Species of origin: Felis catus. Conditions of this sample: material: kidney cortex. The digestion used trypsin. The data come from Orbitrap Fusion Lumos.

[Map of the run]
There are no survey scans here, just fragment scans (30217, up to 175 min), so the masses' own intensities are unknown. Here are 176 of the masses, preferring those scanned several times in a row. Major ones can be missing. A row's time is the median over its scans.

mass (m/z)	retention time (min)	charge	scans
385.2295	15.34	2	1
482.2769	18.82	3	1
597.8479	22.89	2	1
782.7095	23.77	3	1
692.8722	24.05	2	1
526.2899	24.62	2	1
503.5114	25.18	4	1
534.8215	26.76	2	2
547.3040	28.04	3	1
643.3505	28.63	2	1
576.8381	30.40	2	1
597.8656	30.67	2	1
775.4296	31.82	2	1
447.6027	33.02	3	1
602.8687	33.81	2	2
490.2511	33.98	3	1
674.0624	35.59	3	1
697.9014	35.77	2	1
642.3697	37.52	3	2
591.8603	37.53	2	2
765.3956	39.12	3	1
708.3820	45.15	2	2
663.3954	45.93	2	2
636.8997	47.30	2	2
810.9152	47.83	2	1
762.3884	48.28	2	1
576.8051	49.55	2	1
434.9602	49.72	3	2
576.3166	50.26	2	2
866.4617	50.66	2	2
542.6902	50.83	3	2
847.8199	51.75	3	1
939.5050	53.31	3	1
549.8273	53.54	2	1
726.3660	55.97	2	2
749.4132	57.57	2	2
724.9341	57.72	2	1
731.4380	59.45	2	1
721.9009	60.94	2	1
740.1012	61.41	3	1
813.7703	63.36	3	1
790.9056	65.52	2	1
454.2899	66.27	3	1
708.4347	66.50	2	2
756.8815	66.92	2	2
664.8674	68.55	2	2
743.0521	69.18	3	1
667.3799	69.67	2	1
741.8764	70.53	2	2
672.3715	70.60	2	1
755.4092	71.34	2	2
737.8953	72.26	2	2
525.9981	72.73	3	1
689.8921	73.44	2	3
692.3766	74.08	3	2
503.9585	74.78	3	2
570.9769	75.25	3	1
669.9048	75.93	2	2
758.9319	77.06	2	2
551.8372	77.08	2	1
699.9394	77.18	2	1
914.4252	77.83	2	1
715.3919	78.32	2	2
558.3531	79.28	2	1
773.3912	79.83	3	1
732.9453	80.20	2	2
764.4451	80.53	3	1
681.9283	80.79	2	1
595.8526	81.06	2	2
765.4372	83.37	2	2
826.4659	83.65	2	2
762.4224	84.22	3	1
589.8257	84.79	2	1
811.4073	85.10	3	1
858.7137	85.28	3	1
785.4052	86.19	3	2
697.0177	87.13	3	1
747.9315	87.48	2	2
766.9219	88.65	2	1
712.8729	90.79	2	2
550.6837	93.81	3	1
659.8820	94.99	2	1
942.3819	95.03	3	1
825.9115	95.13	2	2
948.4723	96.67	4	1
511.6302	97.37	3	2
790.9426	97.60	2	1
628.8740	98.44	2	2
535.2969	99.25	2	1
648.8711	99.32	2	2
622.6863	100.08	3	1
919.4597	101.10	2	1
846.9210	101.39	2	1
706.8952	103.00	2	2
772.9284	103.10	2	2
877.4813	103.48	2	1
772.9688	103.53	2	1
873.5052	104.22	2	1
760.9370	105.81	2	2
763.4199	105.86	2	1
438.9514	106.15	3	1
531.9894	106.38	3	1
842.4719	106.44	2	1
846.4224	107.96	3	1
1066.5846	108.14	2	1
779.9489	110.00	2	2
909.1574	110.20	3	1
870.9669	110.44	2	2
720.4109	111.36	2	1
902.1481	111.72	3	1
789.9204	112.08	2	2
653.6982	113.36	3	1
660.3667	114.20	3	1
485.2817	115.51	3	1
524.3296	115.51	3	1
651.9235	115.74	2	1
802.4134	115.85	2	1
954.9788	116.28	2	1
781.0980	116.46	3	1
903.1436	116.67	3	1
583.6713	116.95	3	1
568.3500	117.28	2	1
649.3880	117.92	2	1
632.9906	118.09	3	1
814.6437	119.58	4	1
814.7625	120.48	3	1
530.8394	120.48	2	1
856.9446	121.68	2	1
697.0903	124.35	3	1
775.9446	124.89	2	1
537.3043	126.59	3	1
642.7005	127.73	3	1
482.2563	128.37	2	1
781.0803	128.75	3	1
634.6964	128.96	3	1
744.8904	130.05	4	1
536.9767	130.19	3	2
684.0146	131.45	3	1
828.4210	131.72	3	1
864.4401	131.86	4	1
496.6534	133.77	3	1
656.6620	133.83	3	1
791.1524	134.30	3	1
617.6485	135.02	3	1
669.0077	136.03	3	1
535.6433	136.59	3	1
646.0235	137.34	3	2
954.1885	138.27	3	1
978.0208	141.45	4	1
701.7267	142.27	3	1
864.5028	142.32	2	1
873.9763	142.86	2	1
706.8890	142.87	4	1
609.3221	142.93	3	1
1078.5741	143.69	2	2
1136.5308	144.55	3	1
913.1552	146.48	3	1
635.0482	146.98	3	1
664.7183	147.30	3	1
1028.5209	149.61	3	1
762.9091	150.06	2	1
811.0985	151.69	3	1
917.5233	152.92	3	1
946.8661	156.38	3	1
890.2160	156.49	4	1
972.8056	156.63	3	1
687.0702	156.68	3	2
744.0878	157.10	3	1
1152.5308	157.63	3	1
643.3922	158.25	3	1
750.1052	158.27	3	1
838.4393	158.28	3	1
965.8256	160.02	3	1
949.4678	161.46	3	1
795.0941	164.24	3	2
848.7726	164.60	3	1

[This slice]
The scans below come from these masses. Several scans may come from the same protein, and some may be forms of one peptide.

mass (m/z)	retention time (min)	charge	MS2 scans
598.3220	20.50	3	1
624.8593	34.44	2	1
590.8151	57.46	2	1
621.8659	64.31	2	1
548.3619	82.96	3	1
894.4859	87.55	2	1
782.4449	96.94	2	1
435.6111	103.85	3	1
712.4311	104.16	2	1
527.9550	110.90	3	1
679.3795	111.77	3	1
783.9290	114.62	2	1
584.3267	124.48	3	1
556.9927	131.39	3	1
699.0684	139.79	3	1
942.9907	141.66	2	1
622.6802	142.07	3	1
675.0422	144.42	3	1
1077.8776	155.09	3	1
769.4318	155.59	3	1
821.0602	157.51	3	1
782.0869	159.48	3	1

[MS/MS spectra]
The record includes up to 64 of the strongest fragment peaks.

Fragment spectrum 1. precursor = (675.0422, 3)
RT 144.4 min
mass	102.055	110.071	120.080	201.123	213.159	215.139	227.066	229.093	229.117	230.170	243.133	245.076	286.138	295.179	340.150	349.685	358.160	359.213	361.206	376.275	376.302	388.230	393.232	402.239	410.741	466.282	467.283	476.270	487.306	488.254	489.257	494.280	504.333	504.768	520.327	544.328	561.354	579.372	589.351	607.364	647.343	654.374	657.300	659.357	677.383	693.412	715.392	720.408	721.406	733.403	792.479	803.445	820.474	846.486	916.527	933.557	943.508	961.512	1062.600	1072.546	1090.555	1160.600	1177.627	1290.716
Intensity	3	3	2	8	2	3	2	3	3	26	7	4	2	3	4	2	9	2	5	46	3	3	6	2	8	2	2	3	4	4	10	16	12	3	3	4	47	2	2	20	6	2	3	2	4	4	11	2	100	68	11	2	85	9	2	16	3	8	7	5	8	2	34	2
Assignments: 721.406 -> b4; 820.474 -> b5; 733.403 -> y5; 561.354 -> y3; 376.275 -> y1; 1177.627 -> b8; 230.170 -> intact tag; 607.364 -> b3; 494.280 -> b2; 933.557 -> b6; 504.333 -> y2; 715.392 -> y5-H2O; 792.479 -> a5; 358.160 -> int LED; 846.486 -> y6; 1090.555 -> y8; 201.123 -> int DL-CO; 961.512 -> y7; 243.133 -> int LE; 1062.600 -> b7; 393.232 -> b1; 1072.546 -> y8-H2O; 693.412 -> a4; 245.076 -> int ED; 340.150 -> int LED-H2O; 544.328 -> y3-NH3; 487.306 -> y2-NH3; 215.139 -> int TL; 229.117 -> int DL; 102.055 -> imm E; 476.270 -> b2-H2O; 943.508 -> y7-H2O; 213.159 -> int VL; 589.351 -> b3-H2O; 803.445 -> b5-NH3; 286.138 -> int DLG; 579.372 -> a3; 1160.600 -> b8-NH3; 916.527 -> b6-NH3; 659.357 -> y4-NH3; 466.282 -> a2; 227.066 -> int ED-H2O; 1290.716 -> b9
Putative peptide: [+229.1629]-YTLNVLEDLGDGQK[+229.1629], probability 0.99

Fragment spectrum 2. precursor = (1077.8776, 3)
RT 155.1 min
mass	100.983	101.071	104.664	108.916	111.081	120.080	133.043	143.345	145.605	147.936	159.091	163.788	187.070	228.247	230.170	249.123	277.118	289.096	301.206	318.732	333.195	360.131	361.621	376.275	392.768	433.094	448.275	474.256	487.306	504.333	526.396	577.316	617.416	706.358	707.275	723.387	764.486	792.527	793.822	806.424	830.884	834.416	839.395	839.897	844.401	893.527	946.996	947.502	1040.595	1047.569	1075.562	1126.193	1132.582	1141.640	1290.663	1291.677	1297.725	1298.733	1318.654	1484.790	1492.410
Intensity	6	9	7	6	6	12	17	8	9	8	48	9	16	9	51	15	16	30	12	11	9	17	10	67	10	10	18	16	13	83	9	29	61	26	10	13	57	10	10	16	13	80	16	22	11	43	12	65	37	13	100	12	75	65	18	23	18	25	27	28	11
Assignments: 1075.562 -> b7; 504.333 -> y2; 834.416 -> b5; 1132.582 -> b8; 376.275 -> y1; 1141.640 -> y7; 947.502 -> b6; 617.416 -> y3; 764.486 -> y4; 230.170 -> intact tag; 159.091 -> imm W; 893.527 -> y5; 1040.595 -> y6; 289.096 -> int C[+57.0215]Q; 577.316 -> b3; 1318.654 -> b9; 706.358 -> b4; 1298.733 -> y9 iso1; 1291.677 -> a9 iso1; 1290.663 -> a9; 448.275 -> b2; 1297.725 -> y9; 133.043 -> imm C(cam); 360.131 -> int C[+57.0215]QA; 806.424 -> a5; 187.070 -> int GE; 277.118 -> int FE; 249.123 -> int TF; 487.306 -> y2-NH3; 1047.569 -> a7; 301.206 -> b1; 120.080 -> imm F; 101.071 -> imm Q
Putative peptide: [+229.1629]-AFEEQLQGWC[+57.0215]QAAGEGVTFEFIQK[+229.1629], probability 0.99

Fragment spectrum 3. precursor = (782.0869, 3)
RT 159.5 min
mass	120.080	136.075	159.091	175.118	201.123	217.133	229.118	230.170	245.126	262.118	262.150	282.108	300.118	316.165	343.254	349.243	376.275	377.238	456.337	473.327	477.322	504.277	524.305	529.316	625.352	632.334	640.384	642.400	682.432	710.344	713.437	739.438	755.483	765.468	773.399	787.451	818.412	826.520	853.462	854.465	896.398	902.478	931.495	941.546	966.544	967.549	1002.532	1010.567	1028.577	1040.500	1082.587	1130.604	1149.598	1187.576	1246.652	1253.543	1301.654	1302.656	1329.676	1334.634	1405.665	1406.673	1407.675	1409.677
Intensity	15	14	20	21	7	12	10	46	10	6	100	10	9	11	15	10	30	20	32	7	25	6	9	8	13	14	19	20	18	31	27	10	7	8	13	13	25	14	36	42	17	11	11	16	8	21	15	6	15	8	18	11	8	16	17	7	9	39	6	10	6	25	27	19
Assignments: 230.170 -> intact tag; 376.275 -> y1; 713.437 -> b5; 477.322 -> y2; 159.091 -> imm W; 642.400 -> b4; 640.384 -> y3; 941.546 -> b7; 120.080 -> imm F; 1028.577 -> b8; 826.520 -> b6; 136.075 -> imm Y; 787.451 -> y4; 902.478 -> y5; 529.316 -> b3; 1010.567 -> b8-H2O; 1329.676 -> b10
Putative peptide: [+229.1629]-ELGLALDSWDLDFYTK[+229.1629], probability 0.98

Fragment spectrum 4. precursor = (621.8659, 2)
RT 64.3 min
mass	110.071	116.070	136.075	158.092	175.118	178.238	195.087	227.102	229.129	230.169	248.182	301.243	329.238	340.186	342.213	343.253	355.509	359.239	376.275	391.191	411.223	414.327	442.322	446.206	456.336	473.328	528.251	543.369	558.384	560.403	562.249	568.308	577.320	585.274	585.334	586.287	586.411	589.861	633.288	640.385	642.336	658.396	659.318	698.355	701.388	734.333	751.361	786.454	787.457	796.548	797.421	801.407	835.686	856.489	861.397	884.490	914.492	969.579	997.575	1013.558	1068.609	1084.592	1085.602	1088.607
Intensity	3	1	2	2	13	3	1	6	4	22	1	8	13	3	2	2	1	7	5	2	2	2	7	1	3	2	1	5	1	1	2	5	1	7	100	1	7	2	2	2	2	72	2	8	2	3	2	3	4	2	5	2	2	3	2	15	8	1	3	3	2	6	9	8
Assignments: 585.334 -> y5; 658.396 -> b4; 230.169 -> intact tag; 884.490 -> b6; 175.118 -> y1; 329.238 -> b1; 301.243 -> a1; 914.492 -> y8; 359.239 -> y3; 442.322 -> b2; 227.102 -> int PE; 568.308 -> y5-NH3; 543.369 -> b3; 229.129 -> y2-NH3; 340.186 -> int PEI; 997.575 -> b7; 640.385 -> b4-H2O; 342.213 -> y3-NH3; 158.092 -> y1-NH3; 801.407 -> y7; 414.327 -> a2; 1068.609 -> b8; 411.223 -> int PEIA; 969.579 -> a7
Putative peptide: [+229.1629]-VLTDPEIAR, probability 0.99

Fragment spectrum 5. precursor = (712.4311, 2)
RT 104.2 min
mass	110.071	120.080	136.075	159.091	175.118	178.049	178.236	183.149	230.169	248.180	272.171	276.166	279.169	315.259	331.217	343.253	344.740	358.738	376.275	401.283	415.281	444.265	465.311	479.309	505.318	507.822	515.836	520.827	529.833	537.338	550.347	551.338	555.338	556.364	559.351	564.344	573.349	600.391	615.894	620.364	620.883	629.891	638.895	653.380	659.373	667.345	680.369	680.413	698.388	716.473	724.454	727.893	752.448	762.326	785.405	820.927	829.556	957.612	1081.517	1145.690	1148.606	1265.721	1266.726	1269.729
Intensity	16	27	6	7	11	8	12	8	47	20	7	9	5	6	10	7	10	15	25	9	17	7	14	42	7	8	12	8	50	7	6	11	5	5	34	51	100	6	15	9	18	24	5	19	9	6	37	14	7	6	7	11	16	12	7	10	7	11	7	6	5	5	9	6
Assignments: 573.349 -> b6 2+; 564.344 -> b6-H2O 2+; 529.833 -> b5 2+; 230.169 -> intact tag; 479.309 -> b4 2+; 120.080 -> imm F; 629.891 -> b7 2+; 620.883 -> b7-H2O 2+; 957.612 -> b4; 520.827 -> b5-H2O 2+; 829.556 -> b3; 716.473 -> b2; 1145.690 -> b6; 279.169 -> y2
Putative peptide: [+229.1629]-K[+229.1629]ELQTSIF, probability 0.95

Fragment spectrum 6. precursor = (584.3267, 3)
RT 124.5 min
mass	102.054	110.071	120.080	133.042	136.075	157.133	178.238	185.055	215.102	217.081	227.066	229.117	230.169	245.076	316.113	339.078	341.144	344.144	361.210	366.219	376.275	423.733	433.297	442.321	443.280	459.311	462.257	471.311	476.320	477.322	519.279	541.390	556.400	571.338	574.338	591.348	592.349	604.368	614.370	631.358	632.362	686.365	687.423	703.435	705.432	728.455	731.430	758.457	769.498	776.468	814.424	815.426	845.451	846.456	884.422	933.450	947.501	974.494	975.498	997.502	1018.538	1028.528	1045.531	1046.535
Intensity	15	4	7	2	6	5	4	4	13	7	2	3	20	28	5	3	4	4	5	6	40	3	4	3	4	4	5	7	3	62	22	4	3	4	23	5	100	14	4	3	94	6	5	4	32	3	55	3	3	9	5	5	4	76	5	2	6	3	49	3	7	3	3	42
Assignments: nothing assigned
Putative peptide: unidentified

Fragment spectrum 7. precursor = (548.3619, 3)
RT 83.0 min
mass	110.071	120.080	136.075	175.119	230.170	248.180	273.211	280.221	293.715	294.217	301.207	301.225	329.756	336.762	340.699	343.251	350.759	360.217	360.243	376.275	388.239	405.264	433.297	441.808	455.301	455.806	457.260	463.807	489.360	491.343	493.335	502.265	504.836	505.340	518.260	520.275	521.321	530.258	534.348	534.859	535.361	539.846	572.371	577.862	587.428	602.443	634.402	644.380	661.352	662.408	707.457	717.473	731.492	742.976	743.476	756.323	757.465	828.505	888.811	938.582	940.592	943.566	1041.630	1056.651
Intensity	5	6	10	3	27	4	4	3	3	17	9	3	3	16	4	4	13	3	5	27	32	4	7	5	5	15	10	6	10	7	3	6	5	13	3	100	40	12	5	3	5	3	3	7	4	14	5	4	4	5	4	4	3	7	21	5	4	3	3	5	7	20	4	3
Assignments: 521.321 -> b5 2+; 230.170 -> intact tag; 376.275 -> y1; 943.566 -> y6; 294.217 -> b1 2+; 602.443 -> y3; 350.759 -> b2 2+; 489.360 -> y2; 577.862 -> b6 2+; 463.807 -> b4 2+; 634.402 -> b7 2+; 1041.630 -> b5; 587.428 -> b1; 717.473 -> y4; 828.505 -> y5-H2O; 1056.651 -> y7
Putative peptide: [+229.1629]-K[+229.1629]IPEDILK[+229.1629], probability 0.99

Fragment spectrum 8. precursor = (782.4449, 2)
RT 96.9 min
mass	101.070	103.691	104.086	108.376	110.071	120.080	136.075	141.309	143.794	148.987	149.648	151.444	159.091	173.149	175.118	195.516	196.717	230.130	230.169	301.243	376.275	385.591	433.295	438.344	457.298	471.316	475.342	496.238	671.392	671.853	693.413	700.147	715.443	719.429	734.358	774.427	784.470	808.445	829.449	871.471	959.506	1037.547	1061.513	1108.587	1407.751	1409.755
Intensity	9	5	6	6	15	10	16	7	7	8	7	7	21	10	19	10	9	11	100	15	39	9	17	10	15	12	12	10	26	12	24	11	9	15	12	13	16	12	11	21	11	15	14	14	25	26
Assignments: 230.169 -> intact tag; 376.275 -> y1; 693.413 -> y4; 871.471 -> b6; 457.298 -> b2; 301.243 -> a1; 475.342 -> y2; 808.445 -> y5; 101.070 -> imm Q
Putative peptide: [+229.1629]-VQEAVDSMVK[+229.1629], probability 0.98
Looks chimeric with: [+229.1629]-AAVEALQSQALHATSQQPLR, charge 3, m/z 783.44; its peaks: 175.118 -> y1; 671.392 -> b5; 784.470 -> b6; 829.449 -> y7; 1037.547 -> y9

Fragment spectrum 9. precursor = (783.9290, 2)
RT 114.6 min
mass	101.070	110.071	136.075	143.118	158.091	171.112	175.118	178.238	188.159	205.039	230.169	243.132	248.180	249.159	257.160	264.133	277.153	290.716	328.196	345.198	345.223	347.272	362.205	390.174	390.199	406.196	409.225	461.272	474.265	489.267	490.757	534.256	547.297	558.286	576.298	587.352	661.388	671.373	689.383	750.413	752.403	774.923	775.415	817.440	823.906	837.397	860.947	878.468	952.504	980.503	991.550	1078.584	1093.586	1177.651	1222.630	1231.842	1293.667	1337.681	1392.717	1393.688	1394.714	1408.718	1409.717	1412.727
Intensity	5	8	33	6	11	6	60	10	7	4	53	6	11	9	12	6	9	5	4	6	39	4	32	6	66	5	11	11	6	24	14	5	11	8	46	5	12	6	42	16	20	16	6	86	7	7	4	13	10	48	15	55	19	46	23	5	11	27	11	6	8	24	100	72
Assignments: 817.440 -> b5; 390.199 -> b1; 175.118 -> y1; 1078.584 -> y9; 230.169 -> intact tag; 980.503 -> b6; 576.298 -> b3; 1177.651 -> y10; 689.383 -> b4; 345.223 -> y3; 136.075 -> imm Y; 362.205 -> a1; 489.267 -> b2; 1222.630 -> b8; 1093.586 -> b7; 774.923 -> precursor-H2O 2+; 750.413 -> y6; 991.550 -> y8; 878.468 -> y7; 661.388 -> a4; 257.160 -> y2-NH3; 1293.667 -> b9; 158.091 -> y1-NH3; 461.272 -> a2; 952.504 -> a6; 277.153 -> int YL; 249.159 -> int YL-CO; 558.286 -> b3-H2O; 775.415 -> precursor-NH3 2+; 171.112 -> int AV; 243.132 -> int LE; 671.373 -> b4-H2O; 143.118 -> int AV-CO; 474.265 -> y4; 406.196 -> int YLE; 587.352 -> y5; 534.256 -> int QYLE; 101.070 -> imm Q; 328.196 -> y3-NH3
Putative peptide: [+229.1629]-C[+57.0215]VSIQYLEAVR, probability 0.99

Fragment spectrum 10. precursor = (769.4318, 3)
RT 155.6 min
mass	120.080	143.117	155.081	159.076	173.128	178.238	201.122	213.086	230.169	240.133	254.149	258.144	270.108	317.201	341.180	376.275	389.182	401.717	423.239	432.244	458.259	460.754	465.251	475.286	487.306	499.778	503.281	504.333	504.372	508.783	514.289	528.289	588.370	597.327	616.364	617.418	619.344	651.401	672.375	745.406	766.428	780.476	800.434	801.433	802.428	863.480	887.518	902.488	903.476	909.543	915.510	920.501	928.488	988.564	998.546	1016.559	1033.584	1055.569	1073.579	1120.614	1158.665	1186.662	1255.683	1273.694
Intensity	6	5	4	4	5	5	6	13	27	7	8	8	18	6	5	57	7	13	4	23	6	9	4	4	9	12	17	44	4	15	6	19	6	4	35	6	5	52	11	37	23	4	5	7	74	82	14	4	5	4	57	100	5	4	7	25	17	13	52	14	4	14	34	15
Assignments: 920.501 -> y6; 863.480 -> y5; 802.428 -> b5; 915.510 -> b6; 376.275 -> y1; 1073.579 -> b8; 651.401 -> y3; 504.333 -> y2; 745.406 -> b4; 616.364 -> b3; 1255.683 -> b10-H2O; 230.169 -> intact tag; 1016.559 -> b7; 432.244 -> y5 2+; 766.428 -> y4; 270.108 -> int GPD; 1033.584 -> y7; 503.281 -> b2; 508.783 -> y7-NH3 2+; 1273.694 -> b10; 1186.662 -> b9; 887.518 -> a6; 1120.614 -> y8; 213.086 -> int PD; 1055.569 -> b8-H2O; 460.754 -> y6 2+; 487.306 -> y2-NH3; 258.144 -> int GLS; 998.546 -> b7-H2O; 240.133 -> int GLS-H2O; 317.201 -> b1; 201.122 -> int LS; 588.370 -> a3; 120.080 -> imm F; 173.128 -> int LS-CO; 903.476 -> y6-NH3; 159.076 -> int TG; 902.488 -> y6-H2O; 155.081 -> int GP; 1158.665 -> a9; 475.286 -> a2; 988.564 -> a7; 423.239 -> y5-H2O 2+
Putative peptide: [+229.1629]-SWIEGLTGLSIGPDFQK[+229.1629], probability 0.99

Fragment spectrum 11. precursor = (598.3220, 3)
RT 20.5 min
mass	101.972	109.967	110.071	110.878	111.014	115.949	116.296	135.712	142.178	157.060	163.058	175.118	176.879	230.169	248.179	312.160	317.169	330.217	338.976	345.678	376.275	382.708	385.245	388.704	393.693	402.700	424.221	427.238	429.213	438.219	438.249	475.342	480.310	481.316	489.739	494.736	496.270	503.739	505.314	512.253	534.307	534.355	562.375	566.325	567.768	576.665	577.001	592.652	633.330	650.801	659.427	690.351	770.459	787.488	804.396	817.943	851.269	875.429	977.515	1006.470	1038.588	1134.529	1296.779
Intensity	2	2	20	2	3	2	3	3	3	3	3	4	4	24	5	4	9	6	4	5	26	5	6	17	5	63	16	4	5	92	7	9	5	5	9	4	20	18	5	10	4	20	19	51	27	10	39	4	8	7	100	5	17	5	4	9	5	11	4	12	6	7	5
Assignments: 659.427 -> y4; 438.219 -> b6 2+; 402.700 -> b5 2+; 567.768 -> b8 2+; 376.275 -> y1; 230.169 -> intact tag; 496.270 -> b2; 110.071 -> imm H; 562.375 -> y3; 503.739 -> b7 2+; 770.459 -> y5-NH3; 1006.470 -> b7; 875.429 -> b6; 475.342 -> y2; 317.169 -> b3 2+; 633.330 -> b3; 1134.529 -> b8; 650.801 -> b10-H2O 2+; 330.217 -> y4 2+; 385.245 -> y5-H2O 2+; 393.693 -> b5-H2O 2+; 345.678 -> b4 2+; 787.488 -> y5; 690.351 -> b4; 429.213 -> b6-H2O 2+; 494.736 -> b7-H2O 2+; 804.396 -> b5
Putative peptide: [+229.1629]-EHHGNAMQPSVK[+229.1629], probability 0.99

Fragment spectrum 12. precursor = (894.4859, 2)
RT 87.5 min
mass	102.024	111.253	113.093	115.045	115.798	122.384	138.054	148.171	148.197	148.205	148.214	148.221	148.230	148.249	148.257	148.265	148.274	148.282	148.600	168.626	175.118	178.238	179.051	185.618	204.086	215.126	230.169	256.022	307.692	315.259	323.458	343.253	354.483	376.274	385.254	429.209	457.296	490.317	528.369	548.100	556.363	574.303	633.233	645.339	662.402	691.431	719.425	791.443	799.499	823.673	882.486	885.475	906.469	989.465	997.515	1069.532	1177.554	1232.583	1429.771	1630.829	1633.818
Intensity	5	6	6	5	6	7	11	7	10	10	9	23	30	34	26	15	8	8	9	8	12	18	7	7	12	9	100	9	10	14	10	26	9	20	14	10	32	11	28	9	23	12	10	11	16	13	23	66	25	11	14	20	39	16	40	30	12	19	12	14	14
Assignments: 230.169 -> intact tag; 799.499 -> y7; 885.475 -> precursor-H2O 2+; 989.465 -> b8; 385.254 -> y3; 1429.771 -> y14; 175.118 -> y1; 1177.554 -> b10; 574.303 -> b3; 645.339 -> b4
Putative peptide: [+229.1629]-EQSASAADSTILPLR, probability 0.65 / [+229.1629]-EQSASAADSTLLPLR, probability 0.15
Looks chimeric with: [+229.1629]-INVYYNEATGGK[+229.1629], charge 2, m/z 893.99; its peaks: 376.274 -> y1; 457.296 -> b2; 490.317 -> y3; 556.363 -> b3; 662.402 -> y5; 719.425 -> b4; 791.443 -> y6; 882.486 -> b5

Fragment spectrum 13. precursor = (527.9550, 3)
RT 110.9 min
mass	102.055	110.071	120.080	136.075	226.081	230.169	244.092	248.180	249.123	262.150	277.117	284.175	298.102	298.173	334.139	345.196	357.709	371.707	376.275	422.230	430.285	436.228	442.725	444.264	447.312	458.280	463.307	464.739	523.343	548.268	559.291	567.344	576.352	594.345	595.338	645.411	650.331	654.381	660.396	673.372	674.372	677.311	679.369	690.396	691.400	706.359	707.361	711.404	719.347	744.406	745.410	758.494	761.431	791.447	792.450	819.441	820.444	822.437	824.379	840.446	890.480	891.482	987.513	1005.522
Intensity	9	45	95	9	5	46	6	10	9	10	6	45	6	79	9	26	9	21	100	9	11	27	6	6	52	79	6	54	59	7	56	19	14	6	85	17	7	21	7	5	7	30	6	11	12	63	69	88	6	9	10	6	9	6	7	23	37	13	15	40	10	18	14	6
Assignments: 376.275 -> y1; 120.080 -> imm F; 711.404 -> y4; 595.338 -> b3; 298.173 -> b3 2+; 458.280 -> b2; 523.343 -> y2; 464.739 -> b6 2+; 230.169 -> intact tag; 110.071 -> imm H; 840.446 -> y5; 436.228 -> b5 2+; 345.196 -> b1; 371.707 -> b4 2+; 654.381 -> y3; 567.344 -> a3; 987.513 -> y6; 822.437 -> y5-H2O; 430.285 -> a2; 249.123 -> int FE-CO; 334.139 -> int FEG; 102.055 -> imm E; 277.117 -> int FE
Putative peptide: [+229.1629]-DLHFEGMFK[+229.1629], probability 0.99

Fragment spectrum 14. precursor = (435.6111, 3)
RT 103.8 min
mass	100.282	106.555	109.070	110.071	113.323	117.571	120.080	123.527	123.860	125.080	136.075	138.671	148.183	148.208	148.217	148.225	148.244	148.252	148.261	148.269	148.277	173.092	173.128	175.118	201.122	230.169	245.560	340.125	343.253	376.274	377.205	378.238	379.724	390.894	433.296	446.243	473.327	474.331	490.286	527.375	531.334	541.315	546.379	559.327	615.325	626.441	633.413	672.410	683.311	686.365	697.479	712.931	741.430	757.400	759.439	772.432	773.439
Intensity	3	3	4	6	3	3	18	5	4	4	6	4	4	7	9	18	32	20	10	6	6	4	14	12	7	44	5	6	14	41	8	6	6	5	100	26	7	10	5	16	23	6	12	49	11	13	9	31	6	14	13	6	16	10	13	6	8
Assignments: 433.296 -> y2; 559.327 -> b3; 230.169 -> intact tag; 376.274 -> y1; 672.410 -> b4; 446.243 -> b2; 531.334 -> a3; 741.430 -> b5-H2O; 173.128 -> int SL-CO; 759.439 -> b5; 546.379 -> y3; 633.413 -> y4; 201.122 -> int SL; 541.315 -> b3-H2O
Putative peptide: [+229.1629]-ESLLSIGK[+229.1629], probability 0.99

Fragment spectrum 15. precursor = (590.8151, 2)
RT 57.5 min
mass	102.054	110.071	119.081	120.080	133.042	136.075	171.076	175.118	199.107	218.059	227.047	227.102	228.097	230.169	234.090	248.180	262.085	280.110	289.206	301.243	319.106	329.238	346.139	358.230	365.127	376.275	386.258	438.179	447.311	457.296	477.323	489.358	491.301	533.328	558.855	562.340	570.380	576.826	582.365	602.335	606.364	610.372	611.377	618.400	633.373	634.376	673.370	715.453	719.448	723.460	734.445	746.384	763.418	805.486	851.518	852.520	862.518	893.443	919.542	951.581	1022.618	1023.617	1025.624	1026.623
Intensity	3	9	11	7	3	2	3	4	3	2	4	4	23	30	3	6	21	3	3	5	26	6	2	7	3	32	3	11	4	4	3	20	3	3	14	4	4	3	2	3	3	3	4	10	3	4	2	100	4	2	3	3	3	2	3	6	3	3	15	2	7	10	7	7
Assignments: 715.453 -> y4; 376.275 -> y1; 230.169 -> intact tag; 319.106 -> b3; 262.085 -> b2; 489.358 -> y2; 919.542 -> y6; 618.400 -> y3; 120.080 -> imm F; 358.230 -> y4 2+; 227.102 -> int PE; 234.090 -> a2; 365.127 -> int C[+57.0215]GF; 133.042 -> imm C(cam); 862.518 -> y5; 199.107 -> int PE-CO; 102.054 -> imm E; 218.059 -> int C[+57.0215]G
Putative peptide: TC[+57.0215]GFPEIK[+229.1629], probability 0.99

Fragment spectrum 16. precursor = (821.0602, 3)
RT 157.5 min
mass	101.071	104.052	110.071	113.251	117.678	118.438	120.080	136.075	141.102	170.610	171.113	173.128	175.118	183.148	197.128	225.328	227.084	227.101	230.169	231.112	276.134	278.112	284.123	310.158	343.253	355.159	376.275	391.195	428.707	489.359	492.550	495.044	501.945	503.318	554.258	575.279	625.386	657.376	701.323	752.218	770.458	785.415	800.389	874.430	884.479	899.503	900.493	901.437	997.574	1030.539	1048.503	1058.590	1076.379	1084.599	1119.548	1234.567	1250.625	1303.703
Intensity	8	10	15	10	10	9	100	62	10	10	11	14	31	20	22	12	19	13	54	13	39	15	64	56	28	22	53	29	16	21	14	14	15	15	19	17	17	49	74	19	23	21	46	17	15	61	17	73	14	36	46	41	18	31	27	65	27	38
Assignments: 120.080 -> imm F; 701.323 -> y5; 901.437 -> y7; 1234.567 -> y10; 284.123 -> int PAD; 136.075 -> imm Y; 800.389 -> y6; 1048.503 -> y8; 276.134 -> b3; 175.118 -> y1; 391.195 -> y3; 1119.548 -> y9; 355.159 -> int PADA; 554.258 -> y4; 874.430 -> b9; 575.279 -> b6; 101.071 -> a2
Putative peptide: AGFALDEGLANPADAFTVFYSER, probability 0.99

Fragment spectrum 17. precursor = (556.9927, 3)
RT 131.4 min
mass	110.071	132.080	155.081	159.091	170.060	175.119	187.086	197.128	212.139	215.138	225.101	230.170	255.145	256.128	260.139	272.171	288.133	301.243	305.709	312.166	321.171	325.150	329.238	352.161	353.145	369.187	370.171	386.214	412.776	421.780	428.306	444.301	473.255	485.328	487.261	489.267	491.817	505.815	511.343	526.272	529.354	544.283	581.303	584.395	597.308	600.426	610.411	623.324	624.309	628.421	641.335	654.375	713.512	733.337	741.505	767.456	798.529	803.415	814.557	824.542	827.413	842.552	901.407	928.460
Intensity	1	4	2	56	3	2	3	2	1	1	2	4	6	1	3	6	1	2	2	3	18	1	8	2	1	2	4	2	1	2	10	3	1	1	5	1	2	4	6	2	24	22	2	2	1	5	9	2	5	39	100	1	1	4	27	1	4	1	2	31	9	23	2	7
Assignments: 641.335 -> y6; 159.091 -> imm W; 628.421 -> b4; 824.542 -> b6-H2O; 741.505 -> b5; 529.354 -> b3; 842.552 -> b6; 544.283 -> y5; 321.171 -> y6 2+; 428.306 -> b2; 827.413 -> y7; 610.411 -> b4-H2O; 329.238 -> b1; 928.460 -> y8; 511.343 -> b3-H2O; 255.145 -> y2-NH3; 272.171 -> y2; 487.261 -> y4; 624.309 -> y6-NH3; 600.426 -> a4; 230.170 -> intact tag; 370.171 -> int PGTN; 312.166 -> y6-H2O 2+; 260.139 -> int TW-CO; 197.128 -> int LT-H2O; 301.243 -> a1; 623.324 -> y6-H2O; 369.187 -> y3-NH3; 175.119 -> y1; 526.272 -> y5-H2O; 814.557 -> a6; 386.214 -> y3; 155.081 -> int PG; 215.138 -> int LT; 288.133 -> int TW; 256.128 -> int PGT; 713.512 -> a5
Putative peptide: [+229.1629]-VVTVLTWPGTNPR, probability 0.99

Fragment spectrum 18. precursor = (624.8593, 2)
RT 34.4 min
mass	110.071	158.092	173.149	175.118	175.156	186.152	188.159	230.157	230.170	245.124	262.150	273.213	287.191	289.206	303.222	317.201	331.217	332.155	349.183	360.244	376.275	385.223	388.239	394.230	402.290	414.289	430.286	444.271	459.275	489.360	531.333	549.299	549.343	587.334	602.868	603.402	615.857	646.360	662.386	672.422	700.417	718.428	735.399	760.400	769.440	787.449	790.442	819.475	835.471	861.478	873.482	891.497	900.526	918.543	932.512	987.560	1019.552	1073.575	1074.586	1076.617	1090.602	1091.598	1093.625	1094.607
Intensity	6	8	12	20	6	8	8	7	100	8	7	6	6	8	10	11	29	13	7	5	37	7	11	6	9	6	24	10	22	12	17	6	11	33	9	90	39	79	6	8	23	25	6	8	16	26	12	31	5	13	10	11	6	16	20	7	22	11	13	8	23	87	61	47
Assignments: 230.170 -> intact tag; 615.857 -> precursor-H2O 2+; 587.334 -> b4; 787.449 -> b6; 700.417 -> b5; 459.275 -> b3; 175.118 -> y1; 932.512 -> y9; 769.440 -> b6-H2O; 332.155 -> y3-NH3; 861.478 -> y8; 1074.586 -> b9; 790.442 -> y7; 317.201 -> b1; 388.239 -> b2; 672.422 -> a5; 245.124 -> y2-NH3; 158.092 -> y1-NH3; 289.206 -> a1; 349.183 -> y3; 262.150 -> y2; 987.560 -> b8; 549.299 -> y5; 900.526 -> b7; 662.386 -> y6; 360.244 -> a2
Putative peptide: [+229.1629]-SAAQLSLSSR, probability 0.99

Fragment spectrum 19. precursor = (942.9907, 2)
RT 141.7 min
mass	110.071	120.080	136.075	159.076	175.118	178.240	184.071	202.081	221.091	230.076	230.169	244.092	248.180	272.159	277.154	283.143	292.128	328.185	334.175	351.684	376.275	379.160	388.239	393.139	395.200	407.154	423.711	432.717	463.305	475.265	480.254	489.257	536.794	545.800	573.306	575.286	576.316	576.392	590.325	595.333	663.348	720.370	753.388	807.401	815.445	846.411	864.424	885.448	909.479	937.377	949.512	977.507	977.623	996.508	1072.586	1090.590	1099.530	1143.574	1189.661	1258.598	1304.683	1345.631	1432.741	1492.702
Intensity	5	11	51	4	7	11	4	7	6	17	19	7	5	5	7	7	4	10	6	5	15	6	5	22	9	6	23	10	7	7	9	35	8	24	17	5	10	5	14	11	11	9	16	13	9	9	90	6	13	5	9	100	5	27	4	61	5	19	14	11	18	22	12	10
Assignments: 977.507 -> b9; 864.424 -> b8; 1090.590 -> b10; 136.075 -> imm Y; 230.169 -> intact tag; 1304.683 -> b12; 1189.661 -> b11; 807.401 -> b7; 1432.741 -> b14; 663.348 -> b5; 576.316 -> b4; 328.185 -> int LVD; 949.512 -> a9; 846.411 -> b8-H2O; 720.370 -> b6; 277.154 -> int YL; 202.081 -> int GSG; 475.265 -> b3; 244.092 -> int DAG; 221.091 -> int GY; 407.154 -> int DAGY; 334.175 -> int GYL; 388.239 -> b2; 272.159 -> y3-H2O; 159.076 -> y2-H2O; 184.071 -> int GSG-H2O; 292.128 -> int AGY; 1072.586 -> b10-H2O
Putative peptide: [+229.1629]-SASTSGSGILVDAGYLAS, probability 0.99

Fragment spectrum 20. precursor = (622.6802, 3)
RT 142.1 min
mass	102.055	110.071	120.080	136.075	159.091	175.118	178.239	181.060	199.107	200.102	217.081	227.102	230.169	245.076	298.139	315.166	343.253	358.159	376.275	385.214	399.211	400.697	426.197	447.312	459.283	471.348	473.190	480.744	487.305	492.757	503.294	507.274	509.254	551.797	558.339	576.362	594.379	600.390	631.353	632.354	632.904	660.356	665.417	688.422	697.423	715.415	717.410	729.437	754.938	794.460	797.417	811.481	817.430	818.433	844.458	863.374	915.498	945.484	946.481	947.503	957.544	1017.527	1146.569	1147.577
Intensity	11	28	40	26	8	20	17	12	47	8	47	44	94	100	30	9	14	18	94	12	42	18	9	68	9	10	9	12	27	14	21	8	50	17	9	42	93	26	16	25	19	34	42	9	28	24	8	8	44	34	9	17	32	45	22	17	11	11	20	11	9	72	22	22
Assignments: 245.076 -> b2; 376.275 -> y1; 230.169 -> intact tag; 594.379 -> y3; 447.312 -> y2; 217.081 -> a2; 754.938 -> y9 2+; 576.362 -> y6 2+; 665.417 -> y4; 120.080 -> imm F; 794.460 -> y5; 697.423 -> y8 2+; 600.390 -> int ELK[+229.1629]; 715.415 -> int DELK[+229.1629]; 632.904 -> y7 2+; 358.159 -> b3; 811.481 -> y10 2+; 102.055 -> imm E; 473.190 -> b4; 688.422 -> y8-H2O 2+; 729.437 -> int ELK[+229.1629]E
Putative peptide: DELDELK[+229.1629]EAFAK[+229.1629], probability 0.99

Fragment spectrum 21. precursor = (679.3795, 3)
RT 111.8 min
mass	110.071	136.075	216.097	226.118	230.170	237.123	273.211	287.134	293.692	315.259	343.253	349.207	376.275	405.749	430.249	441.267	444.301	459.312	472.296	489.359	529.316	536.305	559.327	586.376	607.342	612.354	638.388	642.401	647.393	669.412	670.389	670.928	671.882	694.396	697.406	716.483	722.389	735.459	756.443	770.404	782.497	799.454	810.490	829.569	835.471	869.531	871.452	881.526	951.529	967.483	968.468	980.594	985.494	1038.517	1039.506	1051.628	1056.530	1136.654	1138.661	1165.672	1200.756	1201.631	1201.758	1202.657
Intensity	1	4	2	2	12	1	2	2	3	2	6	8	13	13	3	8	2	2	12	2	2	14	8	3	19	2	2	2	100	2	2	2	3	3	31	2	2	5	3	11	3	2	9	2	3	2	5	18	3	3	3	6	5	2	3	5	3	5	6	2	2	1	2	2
Assignments: 697.406 -> b4; 607.342 -> y3; 881.526 -> b6; 536.305 -> y2; 376.275 -> y1; 230.170 -> intact tag; 472.296 -> b2; 770.404 -> y4; 810.490 -> b5; 980.594 -> b7; 343.253 -> b1; 985.494 -> y6; 1051.628 -> b8; 871.452 -> y5; 136.075 -> imm Y; 1056.530 -> y7; 1039.506 -> y7-NH3; 968.468 -> y6-NH3; 782.497 -> a5; 967.483 -> y6-H2O; 315.259 -> a1; 669.412 -> a4; 226.118 -> int PQ; 287.134 -> int ANT; 444.301 -> a2; 1038.517 -> y7-H2O; 216.097 -> int NT; 1165.672 -> b9
Putative peptide: [+229.1629]-LEPQIAVANTYAC[+57.0215]K[+229.1629], probability 0.99

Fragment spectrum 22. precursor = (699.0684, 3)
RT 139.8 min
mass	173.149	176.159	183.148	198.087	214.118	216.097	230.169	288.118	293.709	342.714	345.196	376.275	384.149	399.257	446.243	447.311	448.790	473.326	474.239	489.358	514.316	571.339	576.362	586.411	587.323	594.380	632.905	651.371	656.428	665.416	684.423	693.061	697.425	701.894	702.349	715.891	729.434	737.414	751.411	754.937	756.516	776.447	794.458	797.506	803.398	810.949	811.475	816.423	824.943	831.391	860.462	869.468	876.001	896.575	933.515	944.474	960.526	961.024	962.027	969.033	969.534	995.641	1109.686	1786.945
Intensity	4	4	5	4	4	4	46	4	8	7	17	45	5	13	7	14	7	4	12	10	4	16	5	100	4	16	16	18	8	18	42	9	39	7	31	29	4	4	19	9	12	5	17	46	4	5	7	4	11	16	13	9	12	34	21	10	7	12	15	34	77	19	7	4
Compared with scan 20, the neutral mass is about 229.16 Da heavier. Recurring here: that scan's y3, y4, y5, y6 2+, y7 2+, y8 2+, y9 2+ and y10 2+. Moved by the same mass: scan 20's b2 to 474.239, b3 to 587.323, b4 to 702.349.
Assignments: 230.169 -> intact tag; 376.275 -> y1; 697.425 -> y8 2+; 702.349 -> b4; 715.891 -> b8 2+; 751.411 -> b9 2+; 665.416 -> y4; 651.371 -> b7 2+; 794.458 -> y5; 345.196 -> b1; 594.380 -> y3; 831.391 -> b5; 632.905 -> y7 2+; 447.311 -> y2; 860.462 -> b11 2+; 474.239 -> b2; 876.001 -> y11 2+; 824.943 -> b10 2+; 944.474 -> b6; 693.061 -> precursor-H2O 3+; 754.937 -> y9 2+; 446.243 -> a2; 811.475 -> y10 2+; 576.362 -> y6 2+; 776.447 -> y5-H2O; 803.398 -> a5; 587.323 -> b3; 816.423 -> b10-NH3 2+; 729.434 -> int ELK[+229.1629]E
Putative peptide: [+229.1629]-DELDELK[+229.1629]EAFAK[+229.1629], probability 0.99

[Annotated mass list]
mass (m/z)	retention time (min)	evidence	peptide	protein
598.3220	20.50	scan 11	[+229.1629]-EHHGNAMQPSVK[+229.1629]	PHYHIPL
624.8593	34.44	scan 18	[+229.1629]-SAAQLSLSSR	PTGES2
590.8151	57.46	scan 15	TC[+57.0215]GFPEIK[+229.1629]	Sushi domain-containing protein (A0ABI7WAM4)
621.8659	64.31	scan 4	[+229.1629]-VLTDPEIAR	Carbonyl reductase [NADPH] 2-like (A0ABI7Y459)
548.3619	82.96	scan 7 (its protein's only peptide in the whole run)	[+229.1629]-K[+229.1629]IPEDILK[+229.1629]	BPNT2 (rests on one peptide)
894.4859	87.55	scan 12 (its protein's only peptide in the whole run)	[+229.1629]-EQSASAADSTILPLR (I or L uncertain)	JUN (rests on one peptide)
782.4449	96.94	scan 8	[+229.1629]-VQEAVDSMVK[+229.1629]	FAM136A
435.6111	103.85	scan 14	[+229.1629]-ESLLSIGK[+229.1629]	FAM136A
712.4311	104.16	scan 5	[+229.1629]-K[+229.1629]ELQTSIF	EMC3
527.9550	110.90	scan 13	[+229.1629]-DLHFEGMFK[+229.1629]	EMC3
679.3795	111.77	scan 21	[+229.1629]-LEPQIAVANTYAC[+57.0215]K[+229.1629]	PLIN2
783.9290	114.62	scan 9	[+229.1629]-C[+57.0215]VSIQYLEAVR	GFUS
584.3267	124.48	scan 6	no label	-
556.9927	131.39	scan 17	[+229.1629]-VVTVLTWPGTNPR	GFUS
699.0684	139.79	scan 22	[+229.1629]-DELDELK[+229.1629]EAFAK[+229.1629]	PLS3
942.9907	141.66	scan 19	[+229.1629]-SASTSGSGILVDAGYLAS	Carbonyl reductase [NADPH] 2-like (A0ABI7Y459)
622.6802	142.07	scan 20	DELDELK[+229.1629]EAFAK[+229.1629]	PLS3
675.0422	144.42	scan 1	[+229.1629]-YTLNVLEDLGDGQK[+229.1629]	PLS3
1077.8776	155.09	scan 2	[+229.1629]-AFEEQLQGWC[+57.0215]QAAGEGVTFEFIQK[+229.1629]	GFUS
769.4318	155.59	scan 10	[+229.1629]-SWIEGLTGLSIGPDFQK[+229.1629]	CNN2
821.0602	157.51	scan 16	AGFALDEGLANPADAFTVFYSER	GFUS
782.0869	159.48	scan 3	[+229.1629]-ELGLALDSWDLDFYTK[+229.1629]	PFAS

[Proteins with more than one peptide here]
- Scans 1, 20 and 22: 2 peptides of Plastin-3 (PLS3, A0ABI7VY50). These scans cover residues 12-23 and 514-527 of its 639 residues.
- Scans 2, 9, 16 and 17: 4 peptides of N-acyl-aliphatic-L-amino acid amidohydrolase (GFUS, A0ABI8A0W7). These scans cover residues 109-121, 166-176, 219-241 and 335-358 of its 458 residues.
- Scans 4 and 19: 2 peptides of Carbonyl reductase [NADPH] 2-like (A0ABI7Y459). These scans cover residues 260-268 and 297-314 of its 314 residues.
- Scans 5 and 13: 2 peptides of ER membrane protein complex subunit 3 (EMC3, A0ABI7WZW1). These scans cover residues 245-261 of its 261 residues.
- Scans 8 and 14: 2 peptides of Protein FAM136A (FAM136A, A0ABI7X973). These scans cover residues 9-18 and 131-138 of its 138 residues.